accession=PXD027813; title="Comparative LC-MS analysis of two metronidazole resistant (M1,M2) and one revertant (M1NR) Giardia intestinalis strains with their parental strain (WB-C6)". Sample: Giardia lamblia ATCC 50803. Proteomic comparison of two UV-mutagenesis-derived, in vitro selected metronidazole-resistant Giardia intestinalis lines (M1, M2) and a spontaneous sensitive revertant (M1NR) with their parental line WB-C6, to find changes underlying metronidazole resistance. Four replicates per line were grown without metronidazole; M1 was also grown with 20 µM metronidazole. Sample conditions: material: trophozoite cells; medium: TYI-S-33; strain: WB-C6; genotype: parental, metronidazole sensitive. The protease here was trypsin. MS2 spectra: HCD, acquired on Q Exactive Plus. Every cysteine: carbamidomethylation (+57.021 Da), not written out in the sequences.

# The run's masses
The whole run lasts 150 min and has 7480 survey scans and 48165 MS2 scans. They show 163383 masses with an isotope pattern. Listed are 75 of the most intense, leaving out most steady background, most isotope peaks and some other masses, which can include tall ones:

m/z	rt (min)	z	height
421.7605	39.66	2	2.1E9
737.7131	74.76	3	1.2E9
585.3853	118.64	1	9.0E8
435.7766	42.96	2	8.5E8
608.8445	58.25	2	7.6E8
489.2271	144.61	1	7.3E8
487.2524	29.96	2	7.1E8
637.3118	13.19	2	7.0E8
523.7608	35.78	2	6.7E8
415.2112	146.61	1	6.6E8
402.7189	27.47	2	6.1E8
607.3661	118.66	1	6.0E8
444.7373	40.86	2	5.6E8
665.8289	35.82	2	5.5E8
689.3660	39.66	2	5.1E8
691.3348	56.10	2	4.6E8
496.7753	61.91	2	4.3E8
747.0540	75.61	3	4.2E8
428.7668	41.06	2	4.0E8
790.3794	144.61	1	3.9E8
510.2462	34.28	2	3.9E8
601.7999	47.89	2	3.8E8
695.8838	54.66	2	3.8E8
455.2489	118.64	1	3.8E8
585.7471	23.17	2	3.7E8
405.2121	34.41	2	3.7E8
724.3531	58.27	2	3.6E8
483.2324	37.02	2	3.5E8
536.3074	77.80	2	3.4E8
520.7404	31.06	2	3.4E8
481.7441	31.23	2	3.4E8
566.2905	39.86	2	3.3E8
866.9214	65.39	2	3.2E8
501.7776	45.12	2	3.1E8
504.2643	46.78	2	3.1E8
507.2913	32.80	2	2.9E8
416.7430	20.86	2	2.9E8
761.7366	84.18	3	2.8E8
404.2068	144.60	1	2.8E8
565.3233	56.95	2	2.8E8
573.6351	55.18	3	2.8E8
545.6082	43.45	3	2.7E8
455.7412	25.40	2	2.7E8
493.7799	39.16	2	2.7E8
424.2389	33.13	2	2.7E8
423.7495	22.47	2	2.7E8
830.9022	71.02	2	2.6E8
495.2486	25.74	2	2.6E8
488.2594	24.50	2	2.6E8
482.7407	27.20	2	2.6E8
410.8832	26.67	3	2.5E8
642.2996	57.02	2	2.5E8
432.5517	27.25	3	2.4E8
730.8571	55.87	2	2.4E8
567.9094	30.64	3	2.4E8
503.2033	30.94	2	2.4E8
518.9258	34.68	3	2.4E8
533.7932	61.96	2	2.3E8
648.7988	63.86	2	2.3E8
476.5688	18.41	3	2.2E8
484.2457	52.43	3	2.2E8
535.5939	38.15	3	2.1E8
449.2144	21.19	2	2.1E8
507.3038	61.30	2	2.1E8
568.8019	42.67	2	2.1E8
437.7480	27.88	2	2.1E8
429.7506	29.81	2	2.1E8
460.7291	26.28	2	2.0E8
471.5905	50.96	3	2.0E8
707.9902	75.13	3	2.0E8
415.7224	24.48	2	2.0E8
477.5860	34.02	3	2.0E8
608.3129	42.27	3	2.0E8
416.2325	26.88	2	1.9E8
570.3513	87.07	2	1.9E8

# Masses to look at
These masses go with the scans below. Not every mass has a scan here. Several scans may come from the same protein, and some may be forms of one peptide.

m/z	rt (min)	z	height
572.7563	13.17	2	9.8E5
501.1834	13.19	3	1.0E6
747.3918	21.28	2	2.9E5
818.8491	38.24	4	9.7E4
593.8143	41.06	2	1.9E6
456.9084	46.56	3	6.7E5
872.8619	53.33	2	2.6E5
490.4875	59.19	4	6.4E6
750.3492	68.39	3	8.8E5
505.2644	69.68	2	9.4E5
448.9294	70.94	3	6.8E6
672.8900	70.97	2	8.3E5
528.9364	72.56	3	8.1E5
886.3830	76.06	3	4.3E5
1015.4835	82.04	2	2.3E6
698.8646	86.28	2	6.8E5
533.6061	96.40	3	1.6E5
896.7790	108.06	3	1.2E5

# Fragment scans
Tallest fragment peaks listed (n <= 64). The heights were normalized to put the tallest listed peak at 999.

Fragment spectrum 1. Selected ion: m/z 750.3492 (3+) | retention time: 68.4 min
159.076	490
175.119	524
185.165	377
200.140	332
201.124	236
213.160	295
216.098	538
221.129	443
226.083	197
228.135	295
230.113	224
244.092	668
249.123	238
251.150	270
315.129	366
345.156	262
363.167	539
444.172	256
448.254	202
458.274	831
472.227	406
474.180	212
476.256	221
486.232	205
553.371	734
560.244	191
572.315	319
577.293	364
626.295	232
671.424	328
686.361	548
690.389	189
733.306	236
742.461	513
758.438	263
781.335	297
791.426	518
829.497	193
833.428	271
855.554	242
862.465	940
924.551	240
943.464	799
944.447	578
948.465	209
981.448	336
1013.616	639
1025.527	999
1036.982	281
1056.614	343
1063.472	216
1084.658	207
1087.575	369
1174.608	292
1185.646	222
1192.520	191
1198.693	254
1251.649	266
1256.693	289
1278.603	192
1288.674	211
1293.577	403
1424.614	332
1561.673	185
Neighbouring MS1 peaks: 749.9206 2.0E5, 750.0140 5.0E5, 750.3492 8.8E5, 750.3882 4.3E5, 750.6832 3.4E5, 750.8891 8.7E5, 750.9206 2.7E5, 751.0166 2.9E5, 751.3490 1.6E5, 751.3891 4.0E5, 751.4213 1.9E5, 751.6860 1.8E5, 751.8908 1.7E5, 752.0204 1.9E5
Labelled peaks: 175.119: y1 +R, 458.274: y4 +PSV, 572.315: y5 +N, 686.361: y6 +N, 833.428: y7 +F, 948.465: y8 +D, 1063.472: y9 +D, 1192.520: y10 +E, 1293.577: y11 +T, 1424.614: y12 +M, 1561.673: y13 +H, 781.335: y13²⁺, 981.448: y17²⁺, 159.076: b2 +SA, 221.129: y4-NH3²⁺, 1036.982: y18-NH3²⁺
Candidate: SAQSTVIHMTEDDFNNPSVR at M+1 - high, 99%
Source protein: ABC transporter, ATP-binding protein (GL50803_0021411, A8B9R4)

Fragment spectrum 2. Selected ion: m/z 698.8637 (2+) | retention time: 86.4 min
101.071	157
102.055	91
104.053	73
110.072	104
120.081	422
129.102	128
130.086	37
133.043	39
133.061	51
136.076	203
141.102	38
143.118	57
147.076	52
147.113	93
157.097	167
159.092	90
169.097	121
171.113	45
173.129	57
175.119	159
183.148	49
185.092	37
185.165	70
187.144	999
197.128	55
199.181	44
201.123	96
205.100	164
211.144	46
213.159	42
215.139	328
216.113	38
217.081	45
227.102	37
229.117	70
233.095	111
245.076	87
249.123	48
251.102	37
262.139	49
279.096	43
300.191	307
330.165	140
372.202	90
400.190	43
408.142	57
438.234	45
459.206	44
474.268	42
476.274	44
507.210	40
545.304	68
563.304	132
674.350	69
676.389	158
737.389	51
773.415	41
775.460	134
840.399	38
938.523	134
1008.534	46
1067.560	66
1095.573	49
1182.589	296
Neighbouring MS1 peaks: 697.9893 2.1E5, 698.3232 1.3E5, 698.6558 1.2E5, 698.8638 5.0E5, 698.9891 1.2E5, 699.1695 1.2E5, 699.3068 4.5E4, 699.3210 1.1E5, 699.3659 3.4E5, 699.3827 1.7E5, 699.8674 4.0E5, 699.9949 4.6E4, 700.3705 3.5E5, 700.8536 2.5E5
Labelled peaks: 147.113: y1 +K, 262.139: y2 +D, 476.274: y4 +TL, 563.304: y5 +S, 676.389: y6 +L, 775.460: y7 +V, 938.523: y8 +Y, 1067.560: y9 +E, 1182.589: y10 +D, 215.139: b2 +TL, 330.165: b3 +D, 459.206: b4 +E, 129.102: y1-H2O, 130.086: y1-NH3, 197.128: b2-H2O, 187.144: a2, 173.129: int. LS-CO, 185.165: int. VL-CO, 201.123: int. LS, 213.159: int. VL, 217.081: int. DE-CO, 229.117: int. LD, 245.076: int. DE, 300.191: int. VLS, 408.142: int. DEY, 507.210: int. DEYV, 102.055: immonium E, 136.076: immonium Y
Candidate: TLDEYVLSTLDK - high, 99%
Source protein: ABC transporter, ATP-binding protein (GL50803_0021411, A8B9R4)

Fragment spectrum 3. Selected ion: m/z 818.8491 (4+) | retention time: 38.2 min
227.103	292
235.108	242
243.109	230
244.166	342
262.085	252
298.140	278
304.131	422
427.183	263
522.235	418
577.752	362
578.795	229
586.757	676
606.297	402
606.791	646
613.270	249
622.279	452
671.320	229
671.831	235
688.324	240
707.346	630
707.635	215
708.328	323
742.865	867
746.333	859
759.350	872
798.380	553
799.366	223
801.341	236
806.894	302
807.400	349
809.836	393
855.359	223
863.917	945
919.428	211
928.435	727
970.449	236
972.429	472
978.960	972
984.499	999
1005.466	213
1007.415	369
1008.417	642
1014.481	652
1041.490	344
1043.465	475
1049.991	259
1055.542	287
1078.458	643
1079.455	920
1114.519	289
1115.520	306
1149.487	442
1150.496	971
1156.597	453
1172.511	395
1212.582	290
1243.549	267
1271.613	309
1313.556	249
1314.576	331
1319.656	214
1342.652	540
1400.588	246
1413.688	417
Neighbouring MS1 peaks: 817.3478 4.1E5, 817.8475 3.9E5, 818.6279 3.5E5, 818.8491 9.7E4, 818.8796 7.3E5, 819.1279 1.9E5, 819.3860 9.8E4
Labelled peaks: no ion series assigned
Candidate: no peptide assigned

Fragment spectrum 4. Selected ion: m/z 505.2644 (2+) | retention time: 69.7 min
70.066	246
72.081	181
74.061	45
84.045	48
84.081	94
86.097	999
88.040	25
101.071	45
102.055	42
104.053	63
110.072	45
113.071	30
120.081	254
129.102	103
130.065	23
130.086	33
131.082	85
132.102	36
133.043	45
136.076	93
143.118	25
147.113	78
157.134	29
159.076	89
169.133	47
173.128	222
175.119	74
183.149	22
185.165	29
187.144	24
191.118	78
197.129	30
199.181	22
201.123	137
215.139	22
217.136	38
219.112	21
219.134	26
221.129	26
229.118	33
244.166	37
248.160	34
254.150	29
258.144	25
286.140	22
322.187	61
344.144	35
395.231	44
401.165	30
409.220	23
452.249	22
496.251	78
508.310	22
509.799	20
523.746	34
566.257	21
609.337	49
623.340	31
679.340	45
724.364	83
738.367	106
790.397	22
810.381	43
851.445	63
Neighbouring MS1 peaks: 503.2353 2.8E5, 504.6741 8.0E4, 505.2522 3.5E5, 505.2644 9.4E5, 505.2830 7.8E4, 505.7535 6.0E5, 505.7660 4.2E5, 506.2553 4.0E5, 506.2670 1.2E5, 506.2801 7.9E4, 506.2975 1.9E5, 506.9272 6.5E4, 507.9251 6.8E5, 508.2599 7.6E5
Labelled peaks: 147.113: y1 +K, 248.160: y2 +T, 395.231: y3 +F, 508.310: y4 +I, 623.340: y5 +D, 738.367: y6 +D, 851.445: y7 +L, 159.076: b2 +AS, 129.102: y1-H2O, 130.086: y1-NH3, 254.150: b3-H2O, 131.082: a2, 244.166: a3, 173.128: int. SL-CO, 201.123: int. SL, 229.118: int. LD, 344.144: int. LDD, 74.061: immonium T, 84.081: immonium K-NH3, 86.097: immonium L/I, 88.040: immonium D, 120.081: immonium F
Candidate: ASLDDIFTK - high, 99%
Source protein: ABC transporter, ATP-binding protein (GL50803_0021411, A8B9R4)

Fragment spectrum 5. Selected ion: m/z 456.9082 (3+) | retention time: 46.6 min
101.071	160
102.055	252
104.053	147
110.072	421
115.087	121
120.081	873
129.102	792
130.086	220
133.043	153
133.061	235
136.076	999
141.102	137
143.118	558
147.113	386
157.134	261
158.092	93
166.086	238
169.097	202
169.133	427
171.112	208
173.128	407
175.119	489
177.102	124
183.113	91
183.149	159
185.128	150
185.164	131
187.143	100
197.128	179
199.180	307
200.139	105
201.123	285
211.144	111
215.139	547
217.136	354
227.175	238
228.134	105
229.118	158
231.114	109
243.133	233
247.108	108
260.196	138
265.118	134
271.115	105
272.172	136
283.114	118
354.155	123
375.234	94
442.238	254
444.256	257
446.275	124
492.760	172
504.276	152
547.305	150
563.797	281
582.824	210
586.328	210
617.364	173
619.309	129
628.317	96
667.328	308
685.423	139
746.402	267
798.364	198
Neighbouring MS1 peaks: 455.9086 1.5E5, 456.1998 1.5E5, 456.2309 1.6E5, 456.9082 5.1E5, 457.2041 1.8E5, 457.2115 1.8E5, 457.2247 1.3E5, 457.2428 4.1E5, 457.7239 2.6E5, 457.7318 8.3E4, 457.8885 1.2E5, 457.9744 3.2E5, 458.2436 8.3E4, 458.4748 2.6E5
Labelled peaks: 175.119: y1 +R, 375.234: y3 +SL, 504.276: y4 +E, 617.364: y5 +I, 746.402: y6 +E, 442.238: y7²⁺ +H, 492.760: y8²⁺ +T, 563.797: y10²⁺ +AA, 628.317: y11²⁺ +E, 243.133: b2 +LE, 158.092: y1-NH3, 619.309: y11-H2O²⁺, 215.139: a2, 102.055: immonium E, 110.072: immonium H
Candidate: LEAATHEIESLR - high, 99%
Source protein: Uncharacterized protein (GL50803_0015432, A8B2B1)

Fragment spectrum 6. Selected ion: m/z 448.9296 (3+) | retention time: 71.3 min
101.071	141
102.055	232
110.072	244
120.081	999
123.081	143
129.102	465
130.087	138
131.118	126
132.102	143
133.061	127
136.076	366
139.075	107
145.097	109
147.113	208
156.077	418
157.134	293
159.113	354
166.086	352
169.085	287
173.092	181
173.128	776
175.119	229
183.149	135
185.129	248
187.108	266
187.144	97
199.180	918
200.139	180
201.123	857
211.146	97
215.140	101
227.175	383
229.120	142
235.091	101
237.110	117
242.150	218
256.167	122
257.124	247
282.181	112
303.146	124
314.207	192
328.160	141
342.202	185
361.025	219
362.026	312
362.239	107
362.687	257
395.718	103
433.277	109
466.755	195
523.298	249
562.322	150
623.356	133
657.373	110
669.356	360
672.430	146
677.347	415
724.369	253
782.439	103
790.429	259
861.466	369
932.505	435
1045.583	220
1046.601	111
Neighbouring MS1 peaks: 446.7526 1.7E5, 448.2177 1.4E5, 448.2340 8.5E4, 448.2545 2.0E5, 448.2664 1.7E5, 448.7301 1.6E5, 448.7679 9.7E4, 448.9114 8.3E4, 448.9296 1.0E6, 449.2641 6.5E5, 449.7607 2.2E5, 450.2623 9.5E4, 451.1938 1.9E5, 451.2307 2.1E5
Labelled peaks: 147.113: y1 +K, 362.239: y3 +SK, 433.277: y4 +A, 562.322: y5 +E, 677.347: y6 +D, 790.429: y7 +I, 395.718: y7²⁺, 861.466: y8 +A, 932.505: y9 +A, 466.755: y9²⁺, 1045.583: y10 +L, 523.298: y10²⁺, 623.356: y12²⁺ +SI, 187.108: b2 +VS, 129.102: y1-H2O, 130.087: y1-NH3, 282.181: b3-H2O, 159.113: a2, 256.167: int. LAA, 314.207: int. SIL, 102.055: immonium E
Candidate: VSILAAIDEASKK - high, 99%
Source protein: Apolipoprotein A-I (APOA1, P15497, Bos taurus), a common contaminant

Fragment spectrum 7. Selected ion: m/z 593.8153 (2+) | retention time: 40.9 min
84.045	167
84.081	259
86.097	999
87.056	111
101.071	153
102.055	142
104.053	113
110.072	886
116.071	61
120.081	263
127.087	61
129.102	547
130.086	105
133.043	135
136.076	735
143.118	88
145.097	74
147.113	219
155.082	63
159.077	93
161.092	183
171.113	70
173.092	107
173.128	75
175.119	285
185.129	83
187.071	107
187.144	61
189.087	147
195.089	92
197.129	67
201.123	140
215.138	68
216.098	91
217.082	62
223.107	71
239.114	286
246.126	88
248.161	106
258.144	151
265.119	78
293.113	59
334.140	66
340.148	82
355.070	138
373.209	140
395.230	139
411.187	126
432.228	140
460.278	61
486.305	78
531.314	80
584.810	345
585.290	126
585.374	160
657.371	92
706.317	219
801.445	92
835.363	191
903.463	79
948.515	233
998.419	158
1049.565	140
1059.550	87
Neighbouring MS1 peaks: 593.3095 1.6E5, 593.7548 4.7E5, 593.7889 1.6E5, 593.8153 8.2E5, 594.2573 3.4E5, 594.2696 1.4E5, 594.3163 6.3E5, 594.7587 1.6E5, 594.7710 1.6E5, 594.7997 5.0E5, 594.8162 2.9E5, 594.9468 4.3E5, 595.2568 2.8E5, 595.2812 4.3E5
Labelled peaks: 175.119: y1 +R, 486.305: y4 +PIT, 585.374: y5 +V, 801.445: y7 +TD, 948.515: y8 +F, 1049.565: y9 +T, 239.114: b2 +HT, 584.810: prec-H2O²⁺, 86.097: immonium L/I, 110.072: immonium H, 120.081: immonium F
Candidate: HTFTDVPITR - high, 99%
Source protein: Signal peptidase complex subunit 3 (GL50803_002964, D3KGK8)

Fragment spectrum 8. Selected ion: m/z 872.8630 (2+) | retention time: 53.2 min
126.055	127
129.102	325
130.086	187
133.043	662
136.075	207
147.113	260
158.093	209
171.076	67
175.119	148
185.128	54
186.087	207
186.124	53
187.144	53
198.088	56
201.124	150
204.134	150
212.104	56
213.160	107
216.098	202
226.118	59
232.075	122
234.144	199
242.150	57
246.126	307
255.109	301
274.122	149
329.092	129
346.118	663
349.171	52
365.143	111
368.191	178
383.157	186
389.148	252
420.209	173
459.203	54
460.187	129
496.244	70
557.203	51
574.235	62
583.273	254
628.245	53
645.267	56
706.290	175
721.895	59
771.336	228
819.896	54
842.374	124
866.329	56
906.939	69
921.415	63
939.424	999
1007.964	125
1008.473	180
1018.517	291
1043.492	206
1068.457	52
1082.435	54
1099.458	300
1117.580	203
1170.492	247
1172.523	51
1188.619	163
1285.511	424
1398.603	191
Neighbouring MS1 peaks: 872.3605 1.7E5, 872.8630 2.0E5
Labelled peaks: 147.113: y1 +K, 204.134: y2 +G, 1170.492: y10, 1285.511: y11 +D, 1398.603: y12 +I, 129.102: y1-H2O, 130.086: y1-NH3, 186.124: y2-H2O, 133.043: a1
Candidate: CVSIDTDTVCTECGK - medium, 70%
Source protein: Variant-specific surface protein (GSB_153224, V6TV79), if the peptide is right

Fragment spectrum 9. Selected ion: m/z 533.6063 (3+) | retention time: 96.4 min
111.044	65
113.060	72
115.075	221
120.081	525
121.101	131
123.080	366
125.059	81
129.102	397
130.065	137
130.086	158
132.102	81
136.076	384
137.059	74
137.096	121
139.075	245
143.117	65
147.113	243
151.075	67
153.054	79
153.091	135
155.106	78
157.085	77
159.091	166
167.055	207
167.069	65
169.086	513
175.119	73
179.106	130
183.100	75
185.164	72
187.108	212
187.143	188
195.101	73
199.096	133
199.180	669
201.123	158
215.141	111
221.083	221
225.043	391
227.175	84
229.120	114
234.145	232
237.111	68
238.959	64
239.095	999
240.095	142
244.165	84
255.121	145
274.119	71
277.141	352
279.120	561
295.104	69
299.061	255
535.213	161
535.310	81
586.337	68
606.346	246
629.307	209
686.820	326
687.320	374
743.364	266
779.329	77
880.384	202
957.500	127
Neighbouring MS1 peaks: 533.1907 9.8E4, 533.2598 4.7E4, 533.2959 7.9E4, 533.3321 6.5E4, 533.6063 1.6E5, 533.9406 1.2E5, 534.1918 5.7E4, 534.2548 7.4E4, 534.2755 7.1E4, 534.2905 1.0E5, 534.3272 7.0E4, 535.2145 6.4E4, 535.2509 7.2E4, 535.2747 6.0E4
Labelled peaks: 147.113: y1 +K, 234.145: y2 +S, 535.310: y5 +STL, 606.346: y6 +A, 629.307: y11²⁺, 686.820: y12²⁺ +D, 743.364: y13²⁺ +L, 227.175: b2 +LL, 779.329: b6, 880.384: b7 +T, 129.102: y1-H2O, 130.086: y1-NH3, 199.180: a2, 159.091: immonium W, 687.320: y12²⁺ iso1
Candidate: LLDNWDTLASTLSK with a sodium ion in place of a proton (+21.982 Da); the site is not settled - fairly high, 90%
Source protein: Apolipoprotein A-I (APOA1, P15497, Bos taurus), a common contaminant

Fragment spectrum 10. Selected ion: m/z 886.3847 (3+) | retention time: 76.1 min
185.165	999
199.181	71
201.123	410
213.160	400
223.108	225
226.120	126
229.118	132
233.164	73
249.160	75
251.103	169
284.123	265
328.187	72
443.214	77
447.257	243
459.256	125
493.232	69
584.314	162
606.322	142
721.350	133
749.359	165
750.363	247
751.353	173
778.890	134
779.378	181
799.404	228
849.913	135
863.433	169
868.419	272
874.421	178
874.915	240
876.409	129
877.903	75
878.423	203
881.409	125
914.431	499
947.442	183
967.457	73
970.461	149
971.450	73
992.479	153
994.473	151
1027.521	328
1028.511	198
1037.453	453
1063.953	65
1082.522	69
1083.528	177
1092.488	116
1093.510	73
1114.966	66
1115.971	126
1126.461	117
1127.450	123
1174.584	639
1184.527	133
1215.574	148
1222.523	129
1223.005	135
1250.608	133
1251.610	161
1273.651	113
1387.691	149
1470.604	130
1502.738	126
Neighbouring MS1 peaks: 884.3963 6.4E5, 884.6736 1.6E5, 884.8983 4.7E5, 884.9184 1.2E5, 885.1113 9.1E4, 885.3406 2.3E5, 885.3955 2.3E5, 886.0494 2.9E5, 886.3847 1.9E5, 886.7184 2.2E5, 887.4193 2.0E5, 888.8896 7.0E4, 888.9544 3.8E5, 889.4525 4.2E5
Labelled peaks: 447.257: y5, 584.314: y6 +H, 799.404: y8 +NT, 914.431: y9 +D, 1027.521: y10 +I, 1174.584: y11 +F, 1273.651: y12 +V, 1387.691: y13 +N, 1502.738: y14 +D, 1063.953: y19²⁺, 213.160: b2 +LV, 328.187: b3 +D, 443.214: b4 +D, 185.165: a2
Candidate: LVDDSCSMDMDNVFIDNTHGGSVK at M+1 - high, 99%
Source protein: ABC transporter, ATP-binding protein (GL50803_0021411, A8B9R4)

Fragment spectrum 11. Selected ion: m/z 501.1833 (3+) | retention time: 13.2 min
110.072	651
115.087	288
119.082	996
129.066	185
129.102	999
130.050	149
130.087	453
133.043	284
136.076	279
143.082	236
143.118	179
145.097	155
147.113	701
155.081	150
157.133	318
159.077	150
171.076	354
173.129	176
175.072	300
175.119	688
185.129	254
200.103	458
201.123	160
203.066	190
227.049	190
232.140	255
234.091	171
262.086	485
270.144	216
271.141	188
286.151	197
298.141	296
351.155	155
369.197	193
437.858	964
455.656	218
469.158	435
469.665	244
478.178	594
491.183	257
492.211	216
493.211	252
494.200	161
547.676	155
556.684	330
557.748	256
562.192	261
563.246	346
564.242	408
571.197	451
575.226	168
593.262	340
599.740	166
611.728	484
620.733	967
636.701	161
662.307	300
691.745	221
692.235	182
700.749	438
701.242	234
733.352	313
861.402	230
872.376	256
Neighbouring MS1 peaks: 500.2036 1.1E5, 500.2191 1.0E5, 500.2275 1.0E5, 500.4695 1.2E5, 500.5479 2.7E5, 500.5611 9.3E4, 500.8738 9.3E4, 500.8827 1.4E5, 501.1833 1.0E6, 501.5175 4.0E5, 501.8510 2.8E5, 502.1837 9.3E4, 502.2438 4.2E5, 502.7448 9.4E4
Labelled peaks: 147.113: y1 +K, 493.211: y4 +GCE, 564.242: y5 +A, 351.155: y6²⁺ +H, 571.197: y10²⁺, 620.733: y11²⁺ +V, 700.749: y12²⁺ +C, 262.086: b2 +TC, 129.102: y1-H2O, 130.087: y1-NH3, 562.192: y10-H2O²⁺, 611.728: y11-H2O²⁺, 691.745: y12-H2O²⁺, 692.235: y12-NH3²⁺, 234.091: a2, 110.072: immonium H, 133.043: immonium C(cam)
Candidate: TCVADESHAGCEK + a calcium ion in place of two protons (+37.947 Da) (site open) - fairly high, 90%
Source protein: Albumin (ALB, P02769, Bos taurus), a common contaminant

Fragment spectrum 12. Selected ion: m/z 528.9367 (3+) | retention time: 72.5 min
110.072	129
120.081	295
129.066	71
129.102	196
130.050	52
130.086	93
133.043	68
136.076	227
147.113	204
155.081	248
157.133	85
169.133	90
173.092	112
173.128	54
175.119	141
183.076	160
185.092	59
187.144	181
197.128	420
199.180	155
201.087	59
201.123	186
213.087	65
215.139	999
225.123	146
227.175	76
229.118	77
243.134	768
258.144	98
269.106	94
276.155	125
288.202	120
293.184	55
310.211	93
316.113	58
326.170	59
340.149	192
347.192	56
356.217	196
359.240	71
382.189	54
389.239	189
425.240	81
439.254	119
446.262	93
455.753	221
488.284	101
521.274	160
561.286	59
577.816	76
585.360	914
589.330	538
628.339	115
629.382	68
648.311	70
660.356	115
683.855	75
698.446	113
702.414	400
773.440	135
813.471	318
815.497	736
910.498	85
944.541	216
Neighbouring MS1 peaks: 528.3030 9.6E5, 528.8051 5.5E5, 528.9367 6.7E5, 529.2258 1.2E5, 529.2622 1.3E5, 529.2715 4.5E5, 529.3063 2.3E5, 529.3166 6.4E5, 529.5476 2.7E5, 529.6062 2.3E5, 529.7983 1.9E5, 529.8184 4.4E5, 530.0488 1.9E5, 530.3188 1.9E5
Labelled peaks: 147.113: y1 +K, 276.155: y2 +E, 347.192: y3 +A, 446.262: y4 +V, 561.286: y5 +D, 660.356: y6 +V, 773.440: y7 +I, 910.498: y8 +H, 455.753: y8²⁺, 521.274: y9²⁺ +M, 577.816: y10²⁺ +L, 628.339: y11²⁺ +T, 201.087: b2 +EA, 129.102: y1-H2O, 130.086: y1-NH3, 258.144: y2-H2O, 683.855: y12-H2O²⁺, 183.076: b2-H2O, 173.092: a2, 110.072: immonium H
Candidate: EAETLMHIVDVAEK - high, 99%
Source protein: TPR repeat family protein (GL50803_0087202, A0A644EYW9)
Likely interfering peptide: IELITEALR [z=2] - 175.119: y1, 243.134: b2, 288.202: y2, 356.217: b3, 359.240: y3, 488.284: y4, 589.330: y5, 702.414: y6, 815.497: y7, 944.541: y8

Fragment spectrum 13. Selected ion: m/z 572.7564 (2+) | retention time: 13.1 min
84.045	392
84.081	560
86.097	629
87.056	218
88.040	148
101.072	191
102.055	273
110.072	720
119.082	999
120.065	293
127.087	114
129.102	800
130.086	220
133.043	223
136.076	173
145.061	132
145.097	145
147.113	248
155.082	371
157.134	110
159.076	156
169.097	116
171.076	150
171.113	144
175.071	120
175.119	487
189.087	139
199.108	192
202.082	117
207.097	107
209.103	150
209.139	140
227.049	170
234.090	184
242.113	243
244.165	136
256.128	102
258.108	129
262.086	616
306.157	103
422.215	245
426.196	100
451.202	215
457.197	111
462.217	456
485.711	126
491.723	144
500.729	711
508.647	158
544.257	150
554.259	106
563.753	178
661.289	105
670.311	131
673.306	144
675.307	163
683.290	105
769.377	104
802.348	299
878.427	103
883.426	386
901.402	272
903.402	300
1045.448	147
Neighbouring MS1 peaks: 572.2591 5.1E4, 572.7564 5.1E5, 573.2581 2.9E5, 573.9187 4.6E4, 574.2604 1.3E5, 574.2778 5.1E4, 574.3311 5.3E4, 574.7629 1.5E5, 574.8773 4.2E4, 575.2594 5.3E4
Labelled peaks: 175.119: y1 +R, 306.157: y2 +M, 544.257: y4 +TH, 673.306: y5 +E, 802.348: y6 +E, 903.402: y7 +T, 500.729: y8²⁺ +P, 145.061: b2 +GS, 242.113: b3 +P, 426.196: y3-NH3, 491.723: y8-H2O²⁺, 563.753: prec-H2O²⁺, 84.045: immonium E-H2O, 102.055: immonium E, 110.072: immonium H
Candidate: GSPTEETHMR - high, 99%
Source protein: Kinase, NEK (GL50803_0017216, A0A644F5E8)

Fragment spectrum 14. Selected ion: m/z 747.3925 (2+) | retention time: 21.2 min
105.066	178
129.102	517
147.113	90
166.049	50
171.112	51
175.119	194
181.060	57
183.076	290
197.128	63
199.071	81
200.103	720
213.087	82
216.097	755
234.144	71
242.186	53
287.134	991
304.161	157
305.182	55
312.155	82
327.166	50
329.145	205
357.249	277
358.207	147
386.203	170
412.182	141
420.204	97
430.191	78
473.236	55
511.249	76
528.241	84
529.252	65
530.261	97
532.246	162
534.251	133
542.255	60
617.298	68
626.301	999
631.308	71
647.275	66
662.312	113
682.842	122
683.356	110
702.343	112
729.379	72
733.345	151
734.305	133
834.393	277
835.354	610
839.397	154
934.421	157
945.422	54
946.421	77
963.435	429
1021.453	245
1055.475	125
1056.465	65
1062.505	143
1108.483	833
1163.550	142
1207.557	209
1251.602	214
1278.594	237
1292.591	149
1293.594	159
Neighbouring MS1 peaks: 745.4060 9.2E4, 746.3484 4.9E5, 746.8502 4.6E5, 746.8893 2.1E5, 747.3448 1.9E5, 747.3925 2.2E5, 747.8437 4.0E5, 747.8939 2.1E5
Labelled peaks: 175.119: y1 +R, 304.161: y2 +E, 530.261: y4 +PE, 631.308: y5 +T, 702.343: y6 +A, 839.397: y7 +H, 420.204: y7²⁺, 1055.475: y9 +SE, 528.241: y9²⁺, 1251.602: y11 +PV, 626.301: y11²⁺, 682.842: y12²⁺ +L, 242.186: b2 +KL, 287.134: y2-NH3, 617.298: y11-H2O²⁺
Candidate: KLPVSEHATPEER at M+1 - fairly high, 90%
Source protein: Uncharacterized protein (GL50803_0011380, A8BGZ9)

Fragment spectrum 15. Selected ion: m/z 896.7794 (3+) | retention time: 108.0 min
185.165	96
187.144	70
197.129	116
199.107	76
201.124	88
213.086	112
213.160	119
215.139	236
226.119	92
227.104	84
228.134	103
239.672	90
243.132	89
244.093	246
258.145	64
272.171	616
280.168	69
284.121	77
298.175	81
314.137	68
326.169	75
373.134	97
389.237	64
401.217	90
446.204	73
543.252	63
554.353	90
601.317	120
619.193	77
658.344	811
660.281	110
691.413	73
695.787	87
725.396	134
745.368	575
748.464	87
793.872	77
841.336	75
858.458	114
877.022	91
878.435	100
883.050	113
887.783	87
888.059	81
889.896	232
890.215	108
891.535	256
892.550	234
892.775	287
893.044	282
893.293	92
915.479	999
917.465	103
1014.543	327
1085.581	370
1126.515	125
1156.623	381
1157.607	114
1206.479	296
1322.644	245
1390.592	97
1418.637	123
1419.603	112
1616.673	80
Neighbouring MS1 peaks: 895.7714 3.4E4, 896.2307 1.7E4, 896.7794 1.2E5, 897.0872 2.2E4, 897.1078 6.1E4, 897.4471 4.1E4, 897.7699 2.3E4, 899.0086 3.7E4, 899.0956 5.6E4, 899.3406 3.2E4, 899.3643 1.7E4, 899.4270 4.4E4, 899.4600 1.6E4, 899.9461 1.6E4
Labelled peaks: 389.237: y3 +LEK, 601.317: y5 +PD, 745.368: y7 +SG, 858.458: y8 +L, 915.479: y9 +G, 1014.543: y10 +V, 1085.581: y11 +A, 1156.623: y12 +A, 213.160: b2 +VL, 658.344: b6, 1418.637: b13, 258.145: y2-H2O, 878.435: y17-NH3²⁺, 185.165: a2, 228.134: int. AVG, 326.169: int. PDL, 373.134: int. EQD, 446.204: int. PYAN
Candidate: VLPYANAADMEQDIAAVGLSGPDLEK at M+1 - fairly high, 90%
Source protein: ABC transporter, ATP-binding protein (GL50803_0021411, A8B9R4)

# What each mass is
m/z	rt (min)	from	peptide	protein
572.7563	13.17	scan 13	GSPTEETHMR	Kinase, NEK (A0A644F5E8)
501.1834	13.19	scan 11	TCVADESHAGCEK plus a calcium ion in place of two protons (+37.947 Da), site not determined	ALB of Bos taurus, a contaminant
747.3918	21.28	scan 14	KLPVSEHATPEER at M+1	Uncharacterized protein (A8BGZ9)
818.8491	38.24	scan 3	unknown	-
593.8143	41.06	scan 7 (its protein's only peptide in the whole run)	HTFTDVPITR	Signal peptidase complex subunit 3 (D3KGK8) (rests on one peptide)
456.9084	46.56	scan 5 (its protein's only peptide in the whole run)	LEAATHEIESLR	Uncharacterized protein (A8B2B1) (rests on one peptide)
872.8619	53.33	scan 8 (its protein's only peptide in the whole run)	CVSIDTDTVCTECGK (uncertain)	Variant-specific surface protein (V6TV79), if the peptide is right (rests on one peptide)
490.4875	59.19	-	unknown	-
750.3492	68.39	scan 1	SAQSTVIHMTEDDFNNPSVR at M+1	ABC transporter, ATP-binding protein (A8B9R4)
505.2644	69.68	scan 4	ASLDDIFTK	ABC transporter, ATP-binding protein (A8B9R4)
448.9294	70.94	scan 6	VSILAAIDEASKK	APOA1 of Bos taurus, a contaminant
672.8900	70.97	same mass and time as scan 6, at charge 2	VSILAAIDEASKK	APOA1 of Bos taurus, a contaminant
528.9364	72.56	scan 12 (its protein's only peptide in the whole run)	EAETLMHIVDVAEK	TPR repeat family protein (A0A644EYW9) (rests on one peptide)
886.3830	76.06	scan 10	LVDDSCSMDMDNVFIDNTHGGSVK at M+1	ABC transporter, ATP-binding protein (A8B9R4)
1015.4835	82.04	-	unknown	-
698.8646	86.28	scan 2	TLDEYVLSTLDK	ABC transporter, ATP-binding protein (A8B9R4)
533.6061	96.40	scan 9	LLDNWDTLASTLSK with a sodium ion in place of a proton (+21.982 Da); the site is not settled	APOA1 of Bos taurus, a contaminant
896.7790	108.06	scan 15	VLPYANAADMEQDIAAVGLSGPDLEK at M+1	ABC transporter, ATP-binding protein (A8B9R4)

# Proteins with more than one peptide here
- Scans 1, 2, 4, 10 and 15: 5 peptides of ABC transporter, ATP-binding protein (GL50803_0021411, A8B9R4). These scans cover residues 99-124, 693-704, 908-940 and 1227-1246 of its 1978 residues.
- Scans 6 and 9: 2 peptides of Apolipoprotein A-I (APOA1, P15497, Bos taurus), a common contaminant. These scans cover residues 69-82 and 249-261 of its 265 residues.